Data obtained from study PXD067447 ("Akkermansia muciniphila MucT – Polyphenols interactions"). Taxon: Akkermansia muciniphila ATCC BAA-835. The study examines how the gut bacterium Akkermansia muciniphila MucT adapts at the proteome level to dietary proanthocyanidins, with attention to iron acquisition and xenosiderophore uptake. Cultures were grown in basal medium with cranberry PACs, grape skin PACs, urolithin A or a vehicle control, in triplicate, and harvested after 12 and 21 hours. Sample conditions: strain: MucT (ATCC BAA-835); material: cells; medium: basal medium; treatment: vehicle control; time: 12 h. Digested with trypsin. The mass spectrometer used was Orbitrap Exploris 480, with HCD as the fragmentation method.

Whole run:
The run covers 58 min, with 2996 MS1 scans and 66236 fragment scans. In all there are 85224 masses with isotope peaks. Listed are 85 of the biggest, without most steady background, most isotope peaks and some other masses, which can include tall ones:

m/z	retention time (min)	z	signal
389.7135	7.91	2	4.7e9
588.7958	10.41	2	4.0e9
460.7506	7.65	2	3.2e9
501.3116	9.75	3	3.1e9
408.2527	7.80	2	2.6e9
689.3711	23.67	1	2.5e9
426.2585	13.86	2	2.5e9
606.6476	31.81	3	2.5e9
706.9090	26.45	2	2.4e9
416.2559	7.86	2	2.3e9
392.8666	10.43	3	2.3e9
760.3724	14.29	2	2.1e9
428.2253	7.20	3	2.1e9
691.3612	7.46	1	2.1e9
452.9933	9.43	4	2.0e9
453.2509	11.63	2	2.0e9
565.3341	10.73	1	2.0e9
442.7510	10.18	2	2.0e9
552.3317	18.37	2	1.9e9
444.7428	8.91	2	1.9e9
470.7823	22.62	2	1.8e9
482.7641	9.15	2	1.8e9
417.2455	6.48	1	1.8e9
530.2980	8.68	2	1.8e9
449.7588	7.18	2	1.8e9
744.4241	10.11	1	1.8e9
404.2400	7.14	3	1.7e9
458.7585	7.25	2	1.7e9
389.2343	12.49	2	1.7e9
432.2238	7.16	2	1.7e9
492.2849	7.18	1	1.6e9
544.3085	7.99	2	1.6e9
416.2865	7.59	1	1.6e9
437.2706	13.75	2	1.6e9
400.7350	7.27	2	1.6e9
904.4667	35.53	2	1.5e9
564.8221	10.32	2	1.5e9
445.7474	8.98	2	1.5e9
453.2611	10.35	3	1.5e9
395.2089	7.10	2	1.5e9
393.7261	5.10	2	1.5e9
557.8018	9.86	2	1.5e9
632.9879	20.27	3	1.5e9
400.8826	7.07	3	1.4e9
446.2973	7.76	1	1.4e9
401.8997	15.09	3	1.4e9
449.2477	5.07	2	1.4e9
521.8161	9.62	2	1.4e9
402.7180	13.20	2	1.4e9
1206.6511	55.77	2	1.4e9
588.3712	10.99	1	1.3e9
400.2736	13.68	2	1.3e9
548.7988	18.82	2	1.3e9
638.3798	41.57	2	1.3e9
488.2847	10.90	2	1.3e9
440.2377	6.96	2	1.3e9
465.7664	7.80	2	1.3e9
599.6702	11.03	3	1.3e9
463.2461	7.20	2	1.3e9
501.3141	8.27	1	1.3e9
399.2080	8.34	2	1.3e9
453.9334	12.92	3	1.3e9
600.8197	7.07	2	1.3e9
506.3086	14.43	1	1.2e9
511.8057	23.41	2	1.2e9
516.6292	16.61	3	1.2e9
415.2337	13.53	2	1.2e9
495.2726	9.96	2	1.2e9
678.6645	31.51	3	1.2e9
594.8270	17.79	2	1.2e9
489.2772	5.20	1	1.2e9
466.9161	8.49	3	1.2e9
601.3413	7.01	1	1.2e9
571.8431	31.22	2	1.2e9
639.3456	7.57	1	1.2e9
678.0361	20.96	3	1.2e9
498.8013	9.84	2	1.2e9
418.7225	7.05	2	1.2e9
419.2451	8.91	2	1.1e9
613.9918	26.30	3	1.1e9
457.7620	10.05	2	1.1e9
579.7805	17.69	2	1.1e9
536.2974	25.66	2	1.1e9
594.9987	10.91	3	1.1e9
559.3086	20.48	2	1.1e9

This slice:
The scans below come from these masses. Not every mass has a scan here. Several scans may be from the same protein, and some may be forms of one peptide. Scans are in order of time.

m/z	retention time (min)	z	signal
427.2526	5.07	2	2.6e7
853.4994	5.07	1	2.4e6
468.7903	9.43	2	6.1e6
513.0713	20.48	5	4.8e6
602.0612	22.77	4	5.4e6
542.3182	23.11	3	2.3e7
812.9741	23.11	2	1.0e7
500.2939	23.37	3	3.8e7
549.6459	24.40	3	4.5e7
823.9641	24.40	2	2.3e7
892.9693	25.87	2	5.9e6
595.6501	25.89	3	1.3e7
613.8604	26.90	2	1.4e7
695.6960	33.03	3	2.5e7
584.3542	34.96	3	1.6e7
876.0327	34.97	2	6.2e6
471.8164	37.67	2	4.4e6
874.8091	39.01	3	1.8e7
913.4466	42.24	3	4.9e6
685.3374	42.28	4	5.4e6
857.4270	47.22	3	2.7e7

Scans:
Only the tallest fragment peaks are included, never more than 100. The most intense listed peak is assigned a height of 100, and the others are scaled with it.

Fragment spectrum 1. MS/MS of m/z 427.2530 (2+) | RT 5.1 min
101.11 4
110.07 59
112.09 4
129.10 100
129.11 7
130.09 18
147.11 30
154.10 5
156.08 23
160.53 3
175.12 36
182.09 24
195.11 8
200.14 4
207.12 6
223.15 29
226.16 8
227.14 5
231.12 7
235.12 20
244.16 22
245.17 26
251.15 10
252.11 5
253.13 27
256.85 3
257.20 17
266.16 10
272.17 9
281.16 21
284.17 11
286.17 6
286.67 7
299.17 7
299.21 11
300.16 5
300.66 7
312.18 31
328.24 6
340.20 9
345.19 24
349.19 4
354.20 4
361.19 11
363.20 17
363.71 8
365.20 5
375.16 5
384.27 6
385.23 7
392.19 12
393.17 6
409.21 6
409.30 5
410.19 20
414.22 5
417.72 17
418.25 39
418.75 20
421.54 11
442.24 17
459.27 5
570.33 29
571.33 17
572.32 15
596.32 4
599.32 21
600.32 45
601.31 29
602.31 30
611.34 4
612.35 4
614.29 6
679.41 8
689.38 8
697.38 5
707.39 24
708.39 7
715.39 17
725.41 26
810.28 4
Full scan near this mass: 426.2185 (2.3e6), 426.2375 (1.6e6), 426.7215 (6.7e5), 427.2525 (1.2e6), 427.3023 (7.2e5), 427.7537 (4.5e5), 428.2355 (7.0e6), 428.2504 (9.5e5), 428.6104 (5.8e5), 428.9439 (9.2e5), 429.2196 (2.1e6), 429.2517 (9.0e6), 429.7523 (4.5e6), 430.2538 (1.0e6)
Peak labels:
* 101.11 = a1
* 110.07 = H immonium
* 112.09 = R-NH3 immonium
* 129.10 = y1-H2O
* 129.11 = R immonium
* 130.09 = y1-NH3
* 147.11 = y1
* 200.14 = b2
* 266.16 = y2-H2O
* 284.17 = y2
* 345.19 = b6-H2O(2+)
* 354.20 = b6(2+)
* 363.20 = y6(2+)
* 418.25 = precursor-H2O(2+)
* 418.75 = precursor-NH3(2+)
* 442.24 = int. ARDV
* 570.33 = b5
* 689.38 = b6-H2O
* 707.39 = b6
* 708.39 = y6-NH3
* 725.41 = y6
Rank 1: KARDVHK
Confidence in the match: 90%
Alternative assignments: -

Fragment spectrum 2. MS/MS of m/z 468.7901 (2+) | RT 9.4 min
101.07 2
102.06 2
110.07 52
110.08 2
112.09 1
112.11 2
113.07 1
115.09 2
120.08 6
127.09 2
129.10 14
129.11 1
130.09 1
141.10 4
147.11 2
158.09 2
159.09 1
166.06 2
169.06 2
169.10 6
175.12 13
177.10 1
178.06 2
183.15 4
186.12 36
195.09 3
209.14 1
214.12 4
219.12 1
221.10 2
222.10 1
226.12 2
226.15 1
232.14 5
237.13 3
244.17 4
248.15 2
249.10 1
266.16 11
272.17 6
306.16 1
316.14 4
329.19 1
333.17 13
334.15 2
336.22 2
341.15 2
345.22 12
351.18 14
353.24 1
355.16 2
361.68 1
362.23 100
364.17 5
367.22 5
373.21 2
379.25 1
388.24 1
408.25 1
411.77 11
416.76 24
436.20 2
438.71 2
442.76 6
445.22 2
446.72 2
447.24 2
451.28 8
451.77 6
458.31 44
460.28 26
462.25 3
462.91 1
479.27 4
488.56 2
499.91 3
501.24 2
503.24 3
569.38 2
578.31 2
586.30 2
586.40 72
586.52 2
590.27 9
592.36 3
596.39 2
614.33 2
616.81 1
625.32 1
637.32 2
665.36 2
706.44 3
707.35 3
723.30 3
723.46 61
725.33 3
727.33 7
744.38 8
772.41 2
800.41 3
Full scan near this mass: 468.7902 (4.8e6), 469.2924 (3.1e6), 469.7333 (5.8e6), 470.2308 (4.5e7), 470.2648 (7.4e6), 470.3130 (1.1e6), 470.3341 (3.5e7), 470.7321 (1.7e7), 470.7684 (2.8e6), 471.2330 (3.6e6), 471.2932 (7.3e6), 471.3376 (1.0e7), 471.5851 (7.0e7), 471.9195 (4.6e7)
Peak labels:
* 110.07 = H immonium
* 112.09 = R-NH3 immonium
* 129.11 = R immonium
* 158.09 = y1-NH3
* 175.12 = y1
* 186.12 = a2
* 209.14 = int. VH-CO
* 214.12 = b2
* 232.14 = y2
* 237.13 = int. VH
* 266.16 = int. HK
* 333.17 = b3-H2O
* 334.15 = b3-NH3
* 345.22 = y3
* 351.18 = b3
* 362.23 = y6(2+)
* 379.25 = int. HKL
* 411.77 = y7(2+)
* 451.28 = a4
* 458.31 = y4
* 460.28 = precursor-NH3(2+)
* 462.25 = b4-NH3
* 479.27 = b4
* 569.38 = y5-NH3
* 586.40 = y5
* 592.36 = b5
* 706.44 = y6-NH3
* 723.46 = y6
Rank 1: NVHKLLGR
Confidence in the match: 99%
Alternative assignments: -

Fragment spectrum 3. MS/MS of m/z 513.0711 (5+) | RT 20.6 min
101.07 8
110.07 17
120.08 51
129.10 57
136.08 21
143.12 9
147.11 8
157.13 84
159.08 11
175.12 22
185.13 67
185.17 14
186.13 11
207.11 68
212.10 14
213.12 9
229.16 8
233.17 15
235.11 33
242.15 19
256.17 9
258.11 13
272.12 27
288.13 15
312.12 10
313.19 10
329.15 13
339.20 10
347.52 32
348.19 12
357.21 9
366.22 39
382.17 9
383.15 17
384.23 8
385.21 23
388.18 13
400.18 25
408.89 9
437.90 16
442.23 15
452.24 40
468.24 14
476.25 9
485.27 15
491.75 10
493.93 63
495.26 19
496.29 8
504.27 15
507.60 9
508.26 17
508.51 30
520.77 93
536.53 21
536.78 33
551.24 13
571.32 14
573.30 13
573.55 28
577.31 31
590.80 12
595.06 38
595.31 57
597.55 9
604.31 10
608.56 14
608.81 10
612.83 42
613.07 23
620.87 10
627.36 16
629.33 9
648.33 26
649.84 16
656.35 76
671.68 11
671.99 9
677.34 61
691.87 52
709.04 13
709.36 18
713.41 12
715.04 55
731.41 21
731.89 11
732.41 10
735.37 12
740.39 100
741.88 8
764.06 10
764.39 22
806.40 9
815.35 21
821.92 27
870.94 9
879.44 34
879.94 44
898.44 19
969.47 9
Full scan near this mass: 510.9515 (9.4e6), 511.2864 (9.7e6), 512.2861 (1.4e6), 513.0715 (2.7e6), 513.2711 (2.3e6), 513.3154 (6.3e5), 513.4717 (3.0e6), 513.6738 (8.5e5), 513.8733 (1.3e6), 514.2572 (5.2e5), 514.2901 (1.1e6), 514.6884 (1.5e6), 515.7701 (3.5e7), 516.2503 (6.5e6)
Peak labels:
* 101.07 = Q immonium
* 110.07 = H immonium
* 120.08 = F immonium
* 136.08 = Y immonium
* 157.13 = a2
* 159.08 = int. AS
* 175.12 = y1
* 185.13 = b2
* 186.13 = int. GK
* 207.11 = int. SF-CO
* 235.11 = int. SF
* 347.52 = y9(3+)
* 348.19 = int. SFL
* 357.21 = y6-H2O(2+)
* 366.22 = y6(2+)
* 385.21 = y10(3+)
* 388.18 = int. SGKD
* 408.89 = y11(3+)
* 437.90 = y12(3+)
* 452.24 = y8(2+)
* 476.25 = y22(5+)
* 493.93 = y14(3+)
* 520.77 = y9(2+)
* 577.31 = y10(2+)
* 612.83 = y11(2+)
* 629.33 = y17(3+)
* 648.33 = y18(3+)
* 656.35 = y12(2+)
* 677.34 = y19(3+)
* 691.87 = y13(2+)
* 713.41 = y6-H2O
* 715.04 = y20(3+)
* 731.89 = y14-NH3(2+)
* 740.39 = y14(2+)
* 764.06 = y21(3+)
* 764.39 = y21(3+) iso1
* 821.92 = y15(2+)
* 879.44 = y16(2+)
* 879.94 = y16(2+) iso1
Rank 1: LASFLSGKDYPASAIHGDKSQGRR
Confidence in the match: 99%
Alternative assignments: -

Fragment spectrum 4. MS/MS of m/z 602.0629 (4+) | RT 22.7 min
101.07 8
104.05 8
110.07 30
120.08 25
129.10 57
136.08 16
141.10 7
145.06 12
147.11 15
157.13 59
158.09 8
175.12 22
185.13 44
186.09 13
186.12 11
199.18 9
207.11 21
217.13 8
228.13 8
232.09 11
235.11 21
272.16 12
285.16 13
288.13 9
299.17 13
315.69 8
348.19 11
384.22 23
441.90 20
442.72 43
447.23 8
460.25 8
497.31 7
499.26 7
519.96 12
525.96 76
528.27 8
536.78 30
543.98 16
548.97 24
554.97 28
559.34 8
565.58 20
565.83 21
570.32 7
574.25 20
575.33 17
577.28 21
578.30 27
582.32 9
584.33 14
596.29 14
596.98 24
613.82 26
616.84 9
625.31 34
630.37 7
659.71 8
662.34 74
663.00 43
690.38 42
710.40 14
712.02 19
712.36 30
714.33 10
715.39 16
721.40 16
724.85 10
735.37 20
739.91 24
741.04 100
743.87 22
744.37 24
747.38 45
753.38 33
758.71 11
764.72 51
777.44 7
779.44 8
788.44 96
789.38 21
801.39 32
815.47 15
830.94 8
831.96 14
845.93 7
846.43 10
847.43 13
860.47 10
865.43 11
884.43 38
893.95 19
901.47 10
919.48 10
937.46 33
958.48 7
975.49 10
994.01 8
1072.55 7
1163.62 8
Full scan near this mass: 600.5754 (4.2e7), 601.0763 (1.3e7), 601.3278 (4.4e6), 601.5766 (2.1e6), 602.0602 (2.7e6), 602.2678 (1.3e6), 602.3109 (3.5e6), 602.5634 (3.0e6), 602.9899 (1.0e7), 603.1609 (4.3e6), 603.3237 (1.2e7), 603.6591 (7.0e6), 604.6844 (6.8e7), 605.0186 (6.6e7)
Relative to scan 3, this peptide measures about 156.10 Da lighter. Shared peaks include that scan's b2 and y1. Shifted by that mass, divided by the ion's charge: that scan's y9(2+) to 442.72 (y8(2+) here), y10(2+) to 499.26 (y9(2+) here), y12(2+) to 578.30 (y11(2+) here), y13(2+) to 613.82 (y12(2+) here), y14(2+) to 662.34 (y13(2+) here).
Peak labels:
* 101.07 = Q immonium
* 110.07 = H immonium
* 120.08 = F immonium
* 136.08 = Y immonium
* 145.06 = int. SG
* 157.13 = a2
* 158.09 = y1-NH3
* 175.12 = y1
* 185.13 = b2
* 186.09 = int. QG
* 186.12 = int. GK
* 207.11 = int. SF-CO
* 235.11 = int. SF
* 272.16 = b3
* 348.19 = int. SFL
* 441.90 = y13(3+)
* 442.72 = y8(2+)
* 447.23 = y4
* 460.25 = b9(2+)
* 499.26 = y9(2+)
* 575.33 = y5
* 578.30 = y11(2+)
* 596.29 = y17(3+)
* 613.82 = y12(2+)
* 625.31 = y18(3+)
* 662.34 = y13(2+)
* 663.00 = y19(3+)
* 712.02 = y20(3+)
* 712.36 = y20(3+) iso1
* 735.37 = y14-NH3(2+)
* 741.04 = y21(3+)
* 743.87 = y14(2+)
* 744.37 = b22(3+)
* 747.38 = y7
* 764.72 = y22(3+)
* 801.39 = y15(2+)
* 865.43 = y16(2+)
* 884.43 = y8
* 893.95 = y17(2+)
* 901.47 = b9-H2O
* 937.46 = y18(2+)
* 994.01 = y19(2+)
Rank 1: LASFLSGKDYPASAIHGDKSQGR
Confidence in the match: 99%
Alternative assignments: -

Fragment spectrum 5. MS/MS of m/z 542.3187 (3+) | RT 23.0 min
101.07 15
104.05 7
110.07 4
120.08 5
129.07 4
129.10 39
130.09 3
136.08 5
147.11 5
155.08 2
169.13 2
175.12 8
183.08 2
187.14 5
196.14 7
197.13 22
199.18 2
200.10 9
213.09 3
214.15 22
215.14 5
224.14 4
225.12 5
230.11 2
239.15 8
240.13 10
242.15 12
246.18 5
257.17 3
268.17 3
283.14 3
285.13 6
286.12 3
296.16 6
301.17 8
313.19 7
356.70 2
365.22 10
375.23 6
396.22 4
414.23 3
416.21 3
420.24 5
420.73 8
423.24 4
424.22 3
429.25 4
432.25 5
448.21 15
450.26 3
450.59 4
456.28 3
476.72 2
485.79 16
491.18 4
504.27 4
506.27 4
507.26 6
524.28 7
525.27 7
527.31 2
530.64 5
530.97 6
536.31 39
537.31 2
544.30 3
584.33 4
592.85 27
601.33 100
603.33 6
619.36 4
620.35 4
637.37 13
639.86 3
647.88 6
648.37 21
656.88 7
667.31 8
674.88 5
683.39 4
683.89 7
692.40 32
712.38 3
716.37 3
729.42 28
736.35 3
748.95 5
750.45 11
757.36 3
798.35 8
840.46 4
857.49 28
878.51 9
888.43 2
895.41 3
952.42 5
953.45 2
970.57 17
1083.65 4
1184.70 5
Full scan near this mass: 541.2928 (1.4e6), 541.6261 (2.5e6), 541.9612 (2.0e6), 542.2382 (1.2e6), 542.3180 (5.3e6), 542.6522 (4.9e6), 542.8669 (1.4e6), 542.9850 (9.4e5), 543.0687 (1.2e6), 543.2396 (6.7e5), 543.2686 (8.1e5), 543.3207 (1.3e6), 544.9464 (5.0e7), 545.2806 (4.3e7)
Peak labels:
* 101.07 = a1
* 175.12 = y1
* 187.14 = int. TL-CO
* 197.13 = int. TL-H2O
* 200.10 = int. AQ
* 214.15 = a2
* 215.14 = int. TL
* 224.14 = b2-H2O
* 225.12 = b2-NH3
* 230.11 = int. QT
* 242.15 = b2
* 296.16 = b3-NH3
* 301.17 = y5(2+)
* 313.19 = b3
* 356.70 = y6-NH3(2+)
* 365.22 = y6(2+)
* 375.23 = y3
* 414.23 = int. LAQT
* 420.24 = y7-H2O(2+)
* 420.73 = y7-NH3(2+)
* 423.24 = b4-H2O
* 424.22 = b4-NH3
* 429.25 = y7(2+)
* 456.28 = int. QTLL
* 485.79 = y8(2+)
* 504.27 = y4
* 524.28 = b5-H2O
* 525.27 = b5-NH3
* 536.31 = precursor-H2O(3+)
* 592.85 = y10(2+)
* 601.33 = y5
* 637.37 = b6-H2O
* 647.88 = y11-H2O(2+)
* 648.37 = y11-NH3(2+)
* 656.88 = y11(2+)
* 683.39 = y12-H2O(2+)
* 683.89 = y12-NH3(2+)
* 692.40 = y12(2+)
* 729.42 = y6
* 748.95 = y13(2+)
* 750.45 = b7-H2O
* 840.46 = y7-NH3
* 857.49 = y7
* 878.51 = b8-H2O
* 970.57 = y8
* 1083.65 = y9
* 1184.70 = y10
Rank 1: QLAQTLLQKPETVR
Confidence in the match: 99%
Alternative assignments: -

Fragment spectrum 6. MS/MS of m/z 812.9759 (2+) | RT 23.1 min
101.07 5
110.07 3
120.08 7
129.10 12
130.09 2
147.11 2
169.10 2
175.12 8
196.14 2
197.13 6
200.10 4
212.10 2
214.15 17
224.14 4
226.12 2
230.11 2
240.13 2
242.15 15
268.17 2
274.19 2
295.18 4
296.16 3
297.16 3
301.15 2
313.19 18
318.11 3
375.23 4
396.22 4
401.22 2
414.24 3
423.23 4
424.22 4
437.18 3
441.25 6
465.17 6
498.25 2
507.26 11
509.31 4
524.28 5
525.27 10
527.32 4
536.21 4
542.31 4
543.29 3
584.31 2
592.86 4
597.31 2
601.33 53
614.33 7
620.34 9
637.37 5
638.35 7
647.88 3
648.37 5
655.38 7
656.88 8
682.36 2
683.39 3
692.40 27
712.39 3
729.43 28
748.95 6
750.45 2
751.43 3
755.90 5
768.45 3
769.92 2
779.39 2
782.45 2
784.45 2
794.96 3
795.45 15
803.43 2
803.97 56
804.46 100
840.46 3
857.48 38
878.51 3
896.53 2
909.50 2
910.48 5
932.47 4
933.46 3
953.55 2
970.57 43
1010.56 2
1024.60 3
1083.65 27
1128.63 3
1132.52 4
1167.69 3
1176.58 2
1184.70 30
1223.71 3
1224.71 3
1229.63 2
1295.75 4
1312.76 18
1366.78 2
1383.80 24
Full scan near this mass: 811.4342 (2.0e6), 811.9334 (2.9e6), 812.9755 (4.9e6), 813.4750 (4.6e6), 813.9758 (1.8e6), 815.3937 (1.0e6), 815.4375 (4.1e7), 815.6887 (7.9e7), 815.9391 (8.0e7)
Same neutral mass as scan 5, at another charge and at about the same time. Shared peaks include that scan's y6, y7, y8, y9, y10, y10(2+), y11(2+) and y12(2+).
Peak labels:
* 101.07 = a1
* 175.12 = y1
* 200.10 = int. AQ
* 212.10 = int. QT-H2O
* 214.15 = a2
* 224.14 = b2-H2O
* 230.11 = int. QT
* 242.15 = b2
* 274.19 = y2
* 295.18 = b3-H2O
* 296.16 = b3-NH3
* 301.15 = int. AQT
* 313.19 = b3
* 375.23 = y3
* 414.24 = int. LAQT
* 423.23 = b4-H2O
* 424.22 = b4-NH3
* 441.25 = b4
* 524.28 = b5-H2O
* 525.27 = b5-NH3
* 592.86 = y10(2+)
* 601.33 = y5
* 637.37 = b6-H2O
* 638.35 = b6-NH3
* 647.88 = y11-H2O(2+)
* 648.37 = y11-NH3(2+)
* 655.38 = b6
* 656.88 = y11(2+)
* 683.39 = y12-H2O(2+)
* 692.40 = y12(2+)
* 729.43 = y6
* 750.45 = b7-H2O
* 751.43 = b7-NH3
* 803.97 = precursor-H2O(2+)
* 804.46 = precursor-NH3(2+)
* 840.46 = y7-NH3
* 857.48 = y7
* 878.51 = b8-H2O
* 896.53 = b8
* 953.55 = y8-NH3
* 970.57 = y8
* 1083.65 = y9
* 1184.70 = y10
* 1312.76 = y11
* 1366.78 = y12-NH3
* 1383.80 = y12
Rank 1: QLAQTLLQKPETVR
Confidence in the match: 99%
Alternative assignments: -

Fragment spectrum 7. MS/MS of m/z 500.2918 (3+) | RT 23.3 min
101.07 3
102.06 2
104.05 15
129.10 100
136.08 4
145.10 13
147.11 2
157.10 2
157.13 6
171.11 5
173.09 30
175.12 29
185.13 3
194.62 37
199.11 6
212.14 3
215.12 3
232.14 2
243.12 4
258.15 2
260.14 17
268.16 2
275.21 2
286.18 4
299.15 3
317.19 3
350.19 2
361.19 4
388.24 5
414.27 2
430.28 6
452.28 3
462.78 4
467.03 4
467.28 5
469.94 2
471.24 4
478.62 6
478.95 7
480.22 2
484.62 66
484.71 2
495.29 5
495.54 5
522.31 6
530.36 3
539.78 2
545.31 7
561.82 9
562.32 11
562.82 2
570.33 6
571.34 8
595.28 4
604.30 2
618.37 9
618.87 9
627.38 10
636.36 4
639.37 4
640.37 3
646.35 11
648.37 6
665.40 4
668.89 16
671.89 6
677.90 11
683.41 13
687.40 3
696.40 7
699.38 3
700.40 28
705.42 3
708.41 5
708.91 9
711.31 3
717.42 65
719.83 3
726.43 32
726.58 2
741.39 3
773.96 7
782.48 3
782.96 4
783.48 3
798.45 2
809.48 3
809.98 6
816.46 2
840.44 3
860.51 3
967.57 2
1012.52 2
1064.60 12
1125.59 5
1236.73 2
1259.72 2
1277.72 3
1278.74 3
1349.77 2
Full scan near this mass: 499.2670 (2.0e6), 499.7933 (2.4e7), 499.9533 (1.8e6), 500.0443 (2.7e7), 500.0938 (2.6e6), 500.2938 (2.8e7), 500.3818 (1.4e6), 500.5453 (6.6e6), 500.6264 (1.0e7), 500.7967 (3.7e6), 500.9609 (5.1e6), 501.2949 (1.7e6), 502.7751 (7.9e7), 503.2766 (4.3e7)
Peak labels:
* 175.12 = y1
* 317.19 = y3
* 350.19 = y7-H2O(2+)
* 430.28 = y4
* 452.28 = y13(3+)
* 545.31 = y5
* 570.33 = b6
* 646.35 = y6
* 665.40 = b7-H2O
* 677.90 = y13(2+)
* 683.41 = b7
* 699.38 = y7-H2O
* 782.48 = b8
* 798.45 = y8-H2O
* 816.46 = y8
Rank 1: SGKTPVLVATDIAAR
Confidence in the match: 90%
Alternative assignments: -

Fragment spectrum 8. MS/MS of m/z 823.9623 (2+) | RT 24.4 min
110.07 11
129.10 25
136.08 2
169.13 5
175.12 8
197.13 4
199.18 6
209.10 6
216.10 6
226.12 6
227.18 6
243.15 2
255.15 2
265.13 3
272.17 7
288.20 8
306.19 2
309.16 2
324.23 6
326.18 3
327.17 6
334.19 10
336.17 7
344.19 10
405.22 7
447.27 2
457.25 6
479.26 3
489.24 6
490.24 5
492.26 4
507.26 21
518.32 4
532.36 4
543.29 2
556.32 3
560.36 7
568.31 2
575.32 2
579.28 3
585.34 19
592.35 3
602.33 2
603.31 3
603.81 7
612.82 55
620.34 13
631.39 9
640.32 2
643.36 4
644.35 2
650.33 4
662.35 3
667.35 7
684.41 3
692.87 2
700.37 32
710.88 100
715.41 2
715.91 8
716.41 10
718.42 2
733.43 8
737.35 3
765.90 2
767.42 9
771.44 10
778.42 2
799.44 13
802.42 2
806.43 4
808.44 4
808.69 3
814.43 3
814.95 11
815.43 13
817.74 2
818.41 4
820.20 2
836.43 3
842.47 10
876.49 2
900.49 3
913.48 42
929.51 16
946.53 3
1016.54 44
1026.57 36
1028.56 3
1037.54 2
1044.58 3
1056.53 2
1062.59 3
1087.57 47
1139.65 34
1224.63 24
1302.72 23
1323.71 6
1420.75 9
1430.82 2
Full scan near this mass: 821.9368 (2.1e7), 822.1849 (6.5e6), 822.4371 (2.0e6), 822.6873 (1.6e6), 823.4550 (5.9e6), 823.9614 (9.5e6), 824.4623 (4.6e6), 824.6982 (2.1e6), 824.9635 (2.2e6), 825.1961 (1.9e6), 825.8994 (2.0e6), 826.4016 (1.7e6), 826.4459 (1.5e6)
Peak labels:
* 110.07 = H immonium
* 169.13 = int. PV-CO
* 175.12 = y1
* 197.13 = int. PV
* 199.18 = a2
* 209.10 = int. HA
* 227.18 = b2
* 288.20 = y2
* 324.23 = b3
* 334.19 = int. PVH
* 405.22 = int. PVHA
* 447.27 = int. LPVH
* 492.26 = int. PVHAS
* 532.36 = a5
* 560.36 = b5
* 568.31 = y5-NH3
* 579.28 = int. PVHASS
* 585.34 = y5
* 603.81 = y12-H2O(2+)
* 612.82 = y12(2+)
* 631.39 = b6
* 662.35 = y13(2+)
* 684.41 = y6
* 710.88 = y14(2+)
* 718.42 = b7
* 767.42 = y15(2+)
* 771.44 = y7
* 842.47 = y8
* 876.49 = b9
* 929.51 = y9
* 1016.54 = y10
* 1044.58 = b11-H2O
* 1062.59 = b11
* 1087.57 = y11
* 1224.63 = y12
* 1323.71 = y13
* 1420.75 = y14
Rank 1: LLPVHASSASVPAELR
Confidence in the match: 99%
Alternative assignments: -

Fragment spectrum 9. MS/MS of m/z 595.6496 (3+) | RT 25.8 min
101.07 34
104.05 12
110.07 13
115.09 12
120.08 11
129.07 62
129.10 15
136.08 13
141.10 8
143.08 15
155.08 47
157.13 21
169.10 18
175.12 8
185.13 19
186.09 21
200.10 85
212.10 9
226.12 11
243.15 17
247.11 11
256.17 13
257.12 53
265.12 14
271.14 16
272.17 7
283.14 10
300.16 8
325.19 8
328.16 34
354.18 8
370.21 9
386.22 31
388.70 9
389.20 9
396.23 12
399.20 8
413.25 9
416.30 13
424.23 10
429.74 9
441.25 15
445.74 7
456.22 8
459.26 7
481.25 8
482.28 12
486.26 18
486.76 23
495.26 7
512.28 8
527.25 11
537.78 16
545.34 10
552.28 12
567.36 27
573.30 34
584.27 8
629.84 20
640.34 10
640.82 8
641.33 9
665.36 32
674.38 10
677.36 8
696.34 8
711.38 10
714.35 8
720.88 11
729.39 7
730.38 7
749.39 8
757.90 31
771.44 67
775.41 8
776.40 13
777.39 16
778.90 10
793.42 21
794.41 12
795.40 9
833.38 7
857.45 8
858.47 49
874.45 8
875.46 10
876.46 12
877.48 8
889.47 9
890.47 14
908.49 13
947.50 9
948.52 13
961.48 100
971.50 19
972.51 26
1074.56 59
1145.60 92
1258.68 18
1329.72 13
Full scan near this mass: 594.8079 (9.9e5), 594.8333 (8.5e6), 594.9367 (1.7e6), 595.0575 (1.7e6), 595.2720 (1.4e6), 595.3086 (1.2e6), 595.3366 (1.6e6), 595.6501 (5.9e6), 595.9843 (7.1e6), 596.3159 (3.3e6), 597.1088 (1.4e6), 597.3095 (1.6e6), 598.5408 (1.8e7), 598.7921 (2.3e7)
Peak labels:
* 101.07 = a2
* 115.09 = int. AA-CO
* 129.07 = b2
* 129.10 = y1-H2O
* 143.08 = int. AA
* 157.13 = int. AI-CO
* 185.13 = int. AI
* 186.09 = int. GQ
* 200.10 = b3
* 243.15 = a4
* 256.17 = int. AIA
* 257.12 = int. AGQ
* 271.14 = b4
* 328.16 = b5
* 370.21 = int. GQAI
* 386.22 = y6(2+)
* 416.30 = y3
* 429.74 = y7(2+)
* 456.22 = b6
* 481.25 = y8(2+)
* 527.25 = b7
* 537.78 = y9(2+)
* 545.34 = y4
* 573.30 = y10(2+)
* 629.84 = y11(2+)
* 640.34 = b8
* 665.36 = y12(2+)
* 674.38 = y5
* 711.38 = b9
* 720.88 = y13-NH3(2+)
* 729.39 = y13(2+)
* 749.39 = y14-NH3(2+)
* 757.90 = y14(2+)
* 771.44 = y6
* 793.42 = y15(2+)
* 857.45 = y17(2+)
* 858.47 = y7
* 961.48 = y8
* 1074.56 = y9
* 1145.60 = y10
* 1258.68 = y11
* 1329.72 = y12
Rank 1: AGAAGQAIALCSPEEIRK
Confidence in the match: 99%
Alternative assignments: -

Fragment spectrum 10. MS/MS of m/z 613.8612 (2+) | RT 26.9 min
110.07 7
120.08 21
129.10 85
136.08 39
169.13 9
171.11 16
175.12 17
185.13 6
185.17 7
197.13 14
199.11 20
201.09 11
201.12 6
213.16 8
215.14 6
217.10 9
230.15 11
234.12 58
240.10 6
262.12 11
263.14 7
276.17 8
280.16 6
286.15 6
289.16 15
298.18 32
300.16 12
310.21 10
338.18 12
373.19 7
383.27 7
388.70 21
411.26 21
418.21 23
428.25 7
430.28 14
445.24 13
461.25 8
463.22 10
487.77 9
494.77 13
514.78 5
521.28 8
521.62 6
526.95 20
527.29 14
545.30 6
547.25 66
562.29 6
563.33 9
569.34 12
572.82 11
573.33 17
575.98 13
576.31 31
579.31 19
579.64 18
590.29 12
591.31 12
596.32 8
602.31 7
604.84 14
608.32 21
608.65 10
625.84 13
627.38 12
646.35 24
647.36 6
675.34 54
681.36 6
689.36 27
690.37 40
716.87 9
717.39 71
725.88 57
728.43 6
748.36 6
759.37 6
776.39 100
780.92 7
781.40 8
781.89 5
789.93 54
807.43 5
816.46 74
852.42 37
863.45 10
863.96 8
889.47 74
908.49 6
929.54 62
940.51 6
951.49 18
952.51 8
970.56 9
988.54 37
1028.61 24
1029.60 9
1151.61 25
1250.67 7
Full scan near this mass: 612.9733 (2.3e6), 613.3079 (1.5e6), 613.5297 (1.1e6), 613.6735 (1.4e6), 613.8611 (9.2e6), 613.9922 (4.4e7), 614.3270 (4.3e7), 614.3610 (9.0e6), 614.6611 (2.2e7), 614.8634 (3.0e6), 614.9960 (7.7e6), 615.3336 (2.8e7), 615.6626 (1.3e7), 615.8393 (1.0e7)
Relative to scan 7, this peptide measures about 272.15 Da lighter. Recurring here: scan 7's y1, y4, y5, y6 and y8. Shifted by that mass: that scan's b6 to 298.18 (b3 here), b7 to 411.26 (b4 here).
Peak labels:
* 171.11 = a2
* 175.12 = y1
* 199.11 = b2
* 280.16 = b3-H2O
* 298.18 = b3
* 300.16 = int. DIA
* 310.21 = int. PVL
* 383.27 = a4
* 411.26 = b4
* 430.28 = y4
* 527.29 = y5-H2O
* 545.30 = y5
* 646.35 = y6
* 717.39 = y7
* 816.46 = y8
* 929.54 = y9
* 1028.61 = y10
Rank 1: TPVLVATDIAAR
Confidence in the match: 99%
Alternative assignments: -
Likely co-fragmented peptide: NFKAEVYVLTKEEGGR, charge 3, m/z 613.99; its peaks: b2 262.12, y3 289.16, y4 418.21, b4 461.25, y5 547.25, b5 590.29, y6 675.34, b6 689.36, y7 776.39, b7 852.42, y8 889.47, b8 951.49, y9 988.54, y10 1151.61, y11 1250.67

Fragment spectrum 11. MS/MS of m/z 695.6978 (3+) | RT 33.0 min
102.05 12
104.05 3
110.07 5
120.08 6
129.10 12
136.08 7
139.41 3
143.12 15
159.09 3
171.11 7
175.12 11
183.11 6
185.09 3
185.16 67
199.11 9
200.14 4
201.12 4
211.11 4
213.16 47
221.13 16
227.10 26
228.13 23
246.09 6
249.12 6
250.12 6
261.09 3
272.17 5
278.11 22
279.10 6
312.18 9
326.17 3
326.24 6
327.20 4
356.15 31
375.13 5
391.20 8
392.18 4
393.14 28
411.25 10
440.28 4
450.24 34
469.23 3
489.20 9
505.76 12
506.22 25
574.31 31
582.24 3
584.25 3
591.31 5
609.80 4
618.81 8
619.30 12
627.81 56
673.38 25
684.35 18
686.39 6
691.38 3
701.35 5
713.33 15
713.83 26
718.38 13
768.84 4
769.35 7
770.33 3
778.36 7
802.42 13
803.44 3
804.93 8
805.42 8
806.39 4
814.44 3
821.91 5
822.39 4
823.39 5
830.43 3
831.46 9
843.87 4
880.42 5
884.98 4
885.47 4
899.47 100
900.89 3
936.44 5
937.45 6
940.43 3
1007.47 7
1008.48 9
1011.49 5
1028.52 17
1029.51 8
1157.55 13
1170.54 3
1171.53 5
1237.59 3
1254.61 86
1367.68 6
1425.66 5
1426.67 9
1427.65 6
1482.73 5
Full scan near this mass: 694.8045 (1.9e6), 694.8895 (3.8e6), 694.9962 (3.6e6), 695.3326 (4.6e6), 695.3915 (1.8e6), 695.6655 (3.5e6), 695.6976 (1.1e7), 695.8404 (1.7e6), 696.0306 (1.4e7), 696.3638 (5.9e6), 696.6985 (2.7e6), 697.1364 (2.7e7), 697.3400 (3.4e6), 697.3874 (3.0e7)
Peak labels:
* 102.05 = E immonium
* 110.07 = H immonium
* 136.08 = Y immonium
* 175.12 = y1
* 185.16 = a2
* 199.11 = int. PE-CO
* 200.14 = int. IN-CO
* 213.16 = b2
* 227.10 = int. PE
* 228.13 = int. IN
* 250.12 = int. NY-CO
* 278.11 = int. NY
* 279.10 = int. YD
* 312.18 = y2
* 326.17 = int. DLP
* 326.24 = b3
* 327.20 = int. VIN
* 356.15 = int. PEE
* 391.20 = int. INY
* 392.18 = int. YDL
* 393.14 = int. NYD
* 411.25 = y3
* 440.28 = b4
* 450.24 = y7(2+)
* 469.23 = int. LPEE
* 505.76 = y8-H2O(2+)
* 506.22 = int. INYD
* 574.31 = y4
* 618.81 = y10-H2O(2+)
* 627.81 = y10(2+)
* 673.38 = y5
* 684.35 = y11(2+)
* 701.35 = b6-NH3
* 718.38 = b6
* 802.42 = y6
* 814.44 = b7-NH3
* 823.39 = y13(2+)
* 831.46 = b7
* 880.42 = y14(2+)
* 899.47 = y7
* 1011.49 = y8-NH3
* 1028.52 = y8
* 1157.55 = y9
* 1237.59 = y10-NH3
* 1254.61 = y10
* 1482.73 = y12
Rank 1: LVINYDLPEEPEVYVHR
Confidence in the match: 90%
Alternative assignments: -
Likely co-fragmented peptide: GILNMEPSAYAMCQAEARK, charge 3, m/z 695.00; its peaks: b2 171.11, y8 936.44, y9 1007.47, y10 1170.54, y13 1425.66

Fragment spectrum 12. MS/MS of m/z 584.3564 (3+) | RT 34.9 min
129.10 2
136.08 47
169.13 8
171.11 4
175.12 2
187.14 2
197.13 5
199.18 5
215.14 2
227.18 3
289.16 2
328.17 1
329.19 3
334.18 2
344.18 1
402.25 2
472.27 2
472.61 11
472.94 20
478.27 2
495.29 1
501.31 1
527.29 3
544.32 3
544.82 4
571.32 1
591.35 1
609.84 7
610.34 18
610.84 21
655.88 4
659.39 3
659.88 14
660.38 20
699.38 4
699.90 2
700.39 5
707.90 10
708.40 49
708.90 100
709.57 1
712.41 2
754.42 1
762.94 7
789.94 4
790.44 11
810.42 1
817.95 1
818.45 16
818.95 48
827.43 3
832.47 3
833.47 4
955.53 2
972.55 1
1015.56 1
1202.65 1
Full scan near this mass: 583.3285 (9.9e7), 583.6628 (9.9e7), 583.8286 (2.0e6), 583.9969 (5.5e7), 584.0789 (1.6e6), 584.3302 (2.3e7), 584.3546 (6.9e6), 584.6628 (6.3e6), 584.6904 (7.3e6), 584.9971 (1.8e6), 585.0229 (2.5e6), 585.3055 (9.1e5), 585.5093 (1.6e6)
Peak labels:
* 175.12 = y1
* 199.18 = a2
* 227.18 = b2
* 329.19 = y3
* 478.27 = y8(2+)
* 571.32 = y5
* 591.35 = y10(2+)
* 655.88 = y11(2+)
* 699.38 = y6
* 712.41 = y12(2+)
* 754.42 = y13-NH3(2+)
* 762.94 = y13(2+)
* 810.42 = y7-NH3
* 827.43 = y7
* 955.53 = y8
Rank 1: LLTLELLKQQELPGR
Confidence in the match: 90%
Alternative assignments: -
Likely co-fragmented peptide: IGYPVMVRPSFVLGGR, charge 3, m/z 583.33; its peaks: b2 171.11, b3 334.18, y4 402.25, y5 501.31, y8 832.47

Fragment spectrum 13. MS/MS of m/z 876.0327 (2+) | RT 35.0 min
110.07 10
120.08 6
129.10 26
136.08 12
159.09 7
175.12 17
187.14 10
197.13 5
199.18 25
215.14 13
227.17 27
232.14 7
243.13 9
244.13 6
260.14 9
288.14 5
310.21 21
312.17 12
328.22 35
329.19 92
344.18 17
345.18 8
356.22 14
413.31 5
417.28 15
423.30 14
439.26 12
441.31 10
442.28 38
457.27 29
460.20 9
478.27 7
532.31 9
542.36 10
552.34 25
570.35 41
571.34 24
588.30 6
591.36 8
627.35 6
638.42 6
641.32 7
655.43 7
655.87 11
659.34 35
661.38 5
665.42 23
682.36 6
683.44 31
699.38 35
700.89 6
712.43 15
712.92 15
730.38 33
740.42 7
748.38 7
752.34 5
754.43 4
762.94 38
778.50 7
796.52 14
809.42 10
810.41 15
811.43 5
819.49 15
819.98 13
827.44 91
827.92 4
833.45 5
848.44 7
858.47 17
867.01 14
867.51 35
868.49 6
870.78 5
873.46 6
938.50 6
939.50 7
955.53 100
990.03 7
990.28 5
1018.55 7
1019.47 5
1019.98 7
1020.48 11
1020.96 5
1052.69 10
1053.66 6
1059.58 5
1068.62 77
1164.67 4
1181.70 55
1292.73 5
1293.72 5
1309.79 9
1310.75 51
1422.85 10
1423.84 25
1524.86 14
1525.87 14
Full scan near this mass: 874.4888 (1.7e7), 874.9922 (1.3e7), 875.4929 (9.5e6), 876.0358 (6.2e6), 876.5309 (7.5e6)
The same neutral mass as scan 12, at another charge and at about the same time. Shared peaks include scan 12's y6, y7, y8, y8(2+), y10(2+), y11(2+), y12(2+) and y13(2+).
Peak labels:
* 175.12 = y1
* 187.14 = int. LT-CO
* 197.13 = int. LT-H2O
* 199.18 = a2
* 215.14 = int. LT
* 227.17 = b2
* 232.14 = y2
* 243.13 = int. LE
* 310.21 = b3-H2O
* 312.17 = y3-NH3
* 328.22 = b3
* 329.19 = y3
* 344.18 = int. TLE
* 356.22 = int. LEL
* 413.31 = a4
* 423.30 = b4-H2O
* 441.31 = b4
* 442.28 = y4
* 457.27 = int. LTLE
* 478.27 = y8(2+)
* 552.34 = b5-H2O
* 570.35 = b5
* 591.36 = y10(2+)
* 655.87 = y11(2+)
* 665.42 = b6-H2O
* 682.36 = y6-NH3
* 683.44 = b6
* 699.38 = y6
* 712.43 = y12(2+)
* 754.43 = y13-NH3(2+)
* 762.94 = y13(2+)
* 778.50 = b7-H2O
* 796.52 = b7
* 809.42 = y7-H2O
* 810.41 = y7-NH3
* 819.49 = y14(2+)
* 827.44 = y7
* 867.01 = precursor-H2O(2+)
* 867.51 = precursor-NH3(2+)
* 938.50 = y8-NH3
* 939.50 = y8-NH3 iso1
* 955.53 = y8
* 1068.62 = y9
* 1164.67 = y10-NH3
* 1181.70 = y10
* 1292.73 = b11-NH3
* 1293.72 = y11-NH3
* 1309.79 = b11
* 1310.75 = y11
* 1422.85 = b12
* 1423.84 = y12
* 1524.86 = y13
* 1525.87 = y13 iso1
Rank 1: LLTLELLKQQELPGR
Confidence in the match: 90%
Alternative assignments: -

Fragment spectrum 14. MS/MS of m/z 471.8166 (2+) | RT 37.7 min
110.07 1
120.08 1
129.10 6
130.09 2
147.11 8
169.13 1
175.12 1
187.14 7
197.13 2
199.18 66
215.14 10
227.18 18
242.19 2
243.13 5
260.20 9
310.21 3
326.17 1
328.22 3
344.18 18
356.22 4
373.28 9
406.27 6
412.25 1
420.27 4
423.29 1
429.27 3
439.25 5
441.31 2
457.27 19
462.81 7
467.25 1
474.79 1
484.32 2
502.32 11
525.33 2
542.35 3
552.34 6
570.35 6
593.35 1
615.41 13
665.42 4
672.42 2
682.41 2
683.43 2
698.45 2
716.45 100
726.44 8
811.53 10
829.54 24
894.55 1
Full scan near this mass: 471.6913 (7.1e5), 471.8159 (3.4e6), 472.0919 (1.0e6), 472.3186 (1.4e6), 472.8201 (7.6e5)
Compared with scan 13, this peptide measures about 808.43 Da lighter. Shared peaks include that scan's b2, b3, b4, b5 and b6. Shifted by that mass: scan 13's y10 to 373.28 (y3 here), y11 to 502.32 (y4 here), y12 to 615.41 (y5 here).
Peak labels:
* 129.10 = y1-H2O
* 130.09 = y1-NH3
* 147.11 = y1
* 187.14 = int. LT-CO
* 197.13 = int. LT-H2O
* 199.18 = a2
* 215.14 = int. LT
* 227.18 = b2
* 242.19 = y2-H2O
* 243.13 = int. LE
* 260.20 = y2
* 310.21 = b3-H2O
* 326.17 = int. TLE-H2O
* 328.22 = b3
* 344.18 = int. TLE
* 356.22 = int. LEL
* 373.28 = y3
* 406.27 = y7-H2O(2+)
* 423.29 = b4-H2O
* 441.31 = b4
* 457.27 = int. LTLE
* 462.81 = precursor-H2O(2+)
* 484.32 = y4-H2O
* 502.32 = y4
* 542.35 = a5
* 552.34 = b5-H2O
* 570.35 = b5
* 615.41 = y5
* 665.42 = b6-H2O
* 683.43 = b6
* 716.45 = y6
* 811.53 = y7-H2O
* 829.54 = y7
Rank 1: LLTLELLK
Confidence in the match: 99%
Alternative assignments: -

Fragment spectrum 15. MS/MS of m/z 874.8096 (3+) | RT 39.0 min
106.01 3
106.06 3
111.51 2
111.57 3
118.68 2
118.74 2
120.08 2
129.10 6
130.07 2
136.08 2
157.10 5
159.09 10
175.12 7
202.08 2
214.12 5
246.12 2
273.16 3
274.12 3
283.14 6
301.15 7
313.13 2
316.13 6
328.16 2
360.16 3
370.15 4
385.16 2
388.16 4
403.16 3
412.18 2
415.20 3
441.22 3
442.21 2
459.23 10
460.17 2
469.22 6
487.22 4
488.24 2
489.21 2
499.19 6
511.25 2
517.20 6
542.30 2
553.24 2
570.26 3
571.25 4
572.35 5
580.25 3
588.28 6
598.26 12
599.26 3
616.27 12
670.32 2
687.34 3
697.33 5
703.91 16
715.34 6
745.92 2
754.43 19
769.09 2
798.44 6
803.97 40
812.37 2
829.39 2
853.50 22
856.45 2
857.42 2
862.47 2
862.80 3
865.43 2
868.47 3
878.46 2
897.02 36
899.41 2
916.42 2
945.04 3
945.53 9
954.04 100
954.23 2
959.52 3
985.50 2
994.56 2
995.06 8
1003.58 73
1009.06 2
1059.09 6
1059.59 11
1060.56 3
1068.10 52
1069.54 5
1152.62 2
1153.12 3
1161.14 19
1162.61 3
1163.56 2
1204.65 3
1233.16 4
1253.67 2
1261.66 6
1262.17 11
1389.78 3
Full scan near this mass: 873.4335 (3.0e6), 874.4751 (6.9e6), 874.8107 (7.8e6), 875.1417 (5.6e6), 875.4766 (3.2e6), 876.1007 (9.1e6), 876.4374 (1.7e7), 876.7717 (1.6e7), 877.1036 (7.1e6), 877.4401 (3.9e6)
Peak labels:
* 129.10 = a2
* 157.10 = b2
* 159.09 = W immonium
* 175.12 = y1
* 202.08 = int. NS
* 214.12 = b3
* 246.12 = int. SW-CO
* 273.16 = a4
* 274.12 = int. SW
* 283.14 = b4-H2O
* 301.15 = b4
* 316.13 = int. WE
* 388.16 = int. GGSW
* 403.16 = int. SWE
* 415.20 = int. WEV
* 459.23 = a5
* 469.22 = b5-H2O
* 487.22 = b5
* 511.25 = int. PEGNL
* 542.30 = y9(2+)
* 572.35 = y5
* 588.28 = a6
* 598.26 = b6-H2O
* 616.27 = b6
* 687.34 = a7
* 697.33 = b7-H2O
* 703.91 = y12(2+)
* 715.34 = b7
* 745.92 = y13-NH3(2+)
* 754.43 = y13(2+)
* 798.44 = y7
* 803.97 = y14(2+)
* 812.37 = b8-NH3
* 829.39 = b8
* 853.50 = y15(2+)
* 868.47 = precursor-H2O(3+)
* 897.02 = y16(2+)
* 916.42 = b9
* 945.04 = y17-H2O(2+)
* 945.53 = y17-NH3(2+)
* 954.04 = y17(2+)
* 994.56 = y18-H2O(2+)
* 995.06 = y18-NH3(2+)
* 1003.58 = y18(2+)
* 1059.09 = y19-H2O(2+)
* 1059.59 = y19-NH3(2+)
* 1068.10 = y19(2+)
* 1152.62 = y20-NH3(2+)
* 1153.12 = y20-NH3(2+) iso1
* 1161.14 = y20(2+)
* 1204.65 = y21(2+)
* 1233.16 = y22(2+)
* 1261.66 = y23(2+)
* 1262.17 = y23(2+) iso1
* 1389.78 = y12-NH3
Rank 1: VGGSWEVNSVVTPLIREPEGNLLR at M+1
Confidence in the match: 90%
Alternative assignments: -

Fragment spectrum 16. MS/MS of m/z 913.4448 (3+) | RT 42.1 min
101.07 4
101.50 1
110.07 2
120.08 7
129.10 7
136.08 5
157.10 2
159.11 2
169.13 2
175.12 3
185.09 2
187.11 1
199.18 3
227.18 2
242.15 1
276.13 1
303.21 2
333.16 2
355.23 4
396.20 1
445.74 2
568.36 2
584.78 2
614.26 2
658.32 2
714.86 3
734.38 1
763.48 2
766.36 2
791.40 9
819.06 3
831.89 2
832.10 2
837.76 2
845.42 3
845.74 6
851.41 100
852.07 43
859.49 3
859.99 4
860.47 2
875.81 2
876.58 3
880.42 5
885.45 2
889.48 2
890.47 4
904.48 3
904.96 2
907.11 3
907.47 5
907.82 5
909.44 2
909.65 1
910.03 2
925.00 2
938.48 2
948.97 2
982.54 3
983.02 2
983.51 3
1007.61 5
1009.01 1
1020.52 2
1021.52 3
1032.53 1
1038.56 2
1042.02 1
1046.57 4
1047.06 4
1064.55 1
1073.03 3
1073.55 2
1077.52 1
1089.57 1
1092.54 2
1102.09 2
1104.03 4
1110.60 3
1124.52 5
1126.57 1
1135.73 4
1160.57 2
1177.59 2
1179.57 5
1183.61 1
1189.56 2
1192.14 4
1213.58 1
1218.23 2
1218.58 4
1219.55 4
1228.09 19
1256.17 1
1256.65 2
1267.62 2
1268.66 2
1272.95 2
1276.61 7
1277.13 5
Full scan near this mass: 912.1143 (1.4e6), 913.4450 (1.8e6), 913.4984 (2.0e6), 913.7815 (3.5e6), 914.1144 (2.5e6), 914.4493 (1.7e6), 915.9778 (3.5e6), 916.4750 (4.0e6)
Peak labels:
* 101.07 = Q immonium
* 120.08 = F immonium
* 159.11 = a2
* 175.12 = y1
* 187.11 = b2
* 303.21 = y2
* 396.20 = y7(2+)
* 445.74 = y8(2+)
* 734.38 = y6
* 791.40 = y7
* 819.06 = y22(3+)
* 851.41 = y23(3+)
* 890.47 = y8
* 948.97 = y16(2+)
* 1021.52 = y9
* 1042.02 = y18(2+)
* 1092.54 = y19(2+)
* 1124.52 = y10
* 1179.57 = y21(2+)
* 1228.09 = y22(2+)
* 1267.62 = y23-H2O(2+)
* 1276.61 = y23(2+)
Rank 1: VSPPSSTADRVEQFLCMVGSQSEKR
Confidence in the match: 99%
Alternative assignments: -
Likely co-fragmented peptide: LLQYQKDMPEENIKMLYKLLAR, charge 3, m/z 913.17; its peaks: b2 227.18, b3 355.23, y6 763.48, b7 889.48, y8 1007.61, b8 1020.52

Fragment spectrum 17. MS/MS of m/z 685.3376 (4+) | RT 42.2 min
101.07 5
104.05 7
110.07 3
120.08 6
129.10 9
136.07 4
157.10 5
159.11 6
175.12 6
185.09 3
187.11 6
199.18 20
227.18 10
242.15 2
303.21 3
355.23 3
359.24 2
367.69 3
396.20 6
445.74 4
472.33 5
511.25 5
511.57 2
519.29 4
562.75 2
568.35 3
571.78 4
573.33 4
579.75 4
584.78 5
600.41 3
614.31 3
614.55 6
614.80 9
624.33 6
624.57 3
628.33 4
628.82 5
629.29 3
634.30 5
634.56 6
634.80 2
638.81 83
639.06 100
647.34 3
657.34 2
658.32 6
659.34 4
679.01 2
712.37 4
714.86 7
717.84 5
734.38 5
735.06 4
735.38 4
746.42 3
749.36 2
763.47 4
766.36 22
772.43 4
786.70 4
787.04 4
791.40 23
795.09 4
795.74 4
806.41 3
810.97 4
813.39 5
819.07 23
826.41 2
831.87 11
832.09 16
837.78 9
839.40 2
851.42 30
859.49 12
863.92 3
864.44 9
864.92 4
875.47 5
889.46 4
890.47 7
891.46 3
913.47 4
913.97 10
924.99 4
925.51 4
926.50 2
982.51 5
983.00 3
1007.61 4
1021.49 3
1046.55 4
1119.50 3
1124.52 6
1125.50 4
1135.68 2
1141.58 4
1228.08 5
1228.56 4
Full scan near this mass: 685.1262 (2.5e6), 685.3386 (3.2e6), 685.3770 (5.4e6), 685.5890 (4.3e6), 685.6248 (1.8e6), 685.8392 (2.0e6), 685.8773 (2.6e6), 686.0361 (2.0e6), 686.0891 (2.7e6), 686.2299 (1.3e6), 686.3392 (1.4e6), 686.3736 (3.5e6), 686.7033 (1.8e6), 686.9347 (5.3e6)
The same neutral mass as scan 16, in a different charge state and at about the same time. Shared peaks include that scan's y7, y7(2+), y8, y8(2+), y10, y22(2+), y22(3+) and y23(3+).
Peak labels:
* 101.07 = Q immonium
* 104.05 = M immonium
* 120.08 = F immonium
* 159.11 = a2
* 175.12 = y1
* 187.11 = b2
* 303.21 = y2
* 367.69 = y6(2+)
* 396.20 = y7(2+)
* 445.74 = y8(2+)
* 511.25 = y9(2+)
* 519.29 = y4
* 562.75 = y10(2+)
* 614.55 = y22(4+)
* 614.80 = y22(4+) iso1
* 638.81 = y23(4+)
* 639.06 = y23(4+) iso1
* 647.34 = y5
* 734.38 = y6
* 786.70 = y21(3+)
* 791.40 = y7
* 819.07 = y22(3+)
* 851.42 = y23(3+)
* 890.47 = y8
* 1021.49 = y9
* 1124.52 = y10
* 1228.08 = y22(2+)
Rank 1: VSPPSSTADRVEQFLCMVGSQSEKR
Confidence in the match: 99%
Alternative assignments: -

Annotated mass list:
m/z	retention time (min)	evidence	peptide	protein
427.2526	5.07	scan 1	KARDVHK	DEAD-box ATP-dependent RNA helicase RhpA (B2UL73) (or a close relative)
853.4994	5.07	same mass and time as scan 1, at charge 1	KARDVHK	DEAD-box ATP-dependent RNA helicase RhpA (B2UL73) (or a close relative)
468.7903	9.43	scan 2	NVHKLLGR	DEAD-box ATP-dependent RNA helicase RhpA (B2UL73)
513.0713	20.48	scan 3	LASFLSGKDYPASAIHGDKSQGRR	DEAD-box ATP-dependent RNA helicase RhpA (B2UL73)
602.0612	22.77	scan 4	LASFLSGKDYPASAIHGDKSQGR	DEAD-box ATP-dependent RNA helicase RhpA (B2UL73)
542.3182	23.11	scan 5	QLAQTLLQKPETVR	DEAD-box ATP-dependent RNA helicase RhpA (B2UL73)
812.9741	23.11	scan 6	QLAQTLLQKPETVR	DEAD-box ATP-dependent RNA helicase RhpA (B2UL73)
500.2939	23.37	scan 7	SGKTPVLVATDIAAR	DEAD-box ATP-dependent RNA helicase RhpA (B2UL73)
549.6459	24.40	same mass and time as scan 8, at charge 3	LLPVHASSASVPAELR	DEAD-box ATP-dependent RNA helicase RhpA (B2UL73)
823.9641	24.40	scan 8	LLPVHASSASVPAELR	DEAD-box ATP-dependent RNA helicase RhpA (B2UL73)
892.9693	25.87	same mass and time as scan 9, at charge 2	AGAAGQAIALCSPEEIRK	DEAD-box ATP-dependent RNA helicase RhpA (B2UL73)
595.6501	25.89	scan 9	AGAAGQAIALCSPEEIRK	DEAD-box ATP-dependent RNA helicase RhpA (B2UL73)
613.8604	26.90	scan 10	TPVLVATDIAAR	DEAD-box ATP-dependent RNA helicase RhpA (B2UL73)
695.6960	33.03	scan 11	LVINYDLPEEPEVYVHR	DEAD-box ATP-dependent RNA helicase RhpA (B2UL73)
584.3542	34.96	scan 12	LLTLELLKQQELPGR	DEAD-box ATP-dependent RNA helicase RhpA (B2UL73)
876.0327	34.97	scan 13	LLTLELLKQQELPGR	DEAD-box ATP-dependent RNA helicase RhpA (B2UL73)
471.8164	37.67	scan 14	LLTLELLK	DEAD-box ATP-dependent RNA helicase RhpA (B2UL73)
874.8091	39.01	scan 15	VGGSWEVNSVVTPLIREPEGNLLR at M+1	-
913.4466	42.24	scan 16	VSPPSSTADRVEQFLCMVGSQSEKR	DEAD-box ATP-dependent RNA helicase RhpA (B2UL73)
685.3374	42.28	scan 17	VSPPSSTADRVEQFLCMVGSQSEKR	DEAD-box ATP-dependent RNA helicase RhpA (B2UL73)
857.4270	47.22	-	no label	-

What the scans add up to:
- Scans 1, 2, 3, 4, 5, 6, 7, 8, 9, 10, 11, 12, 13, 14, 16 and 17: 13 peptides of DEAD-box ATP-dependent RNA helicase RhpA (Amuc_0015, B2UL73). These scans cover residues 198-251, 265-288, 297-311, 320-336 and 343-386 of its 423 residues. 1 of the peptides could also come from a close relative.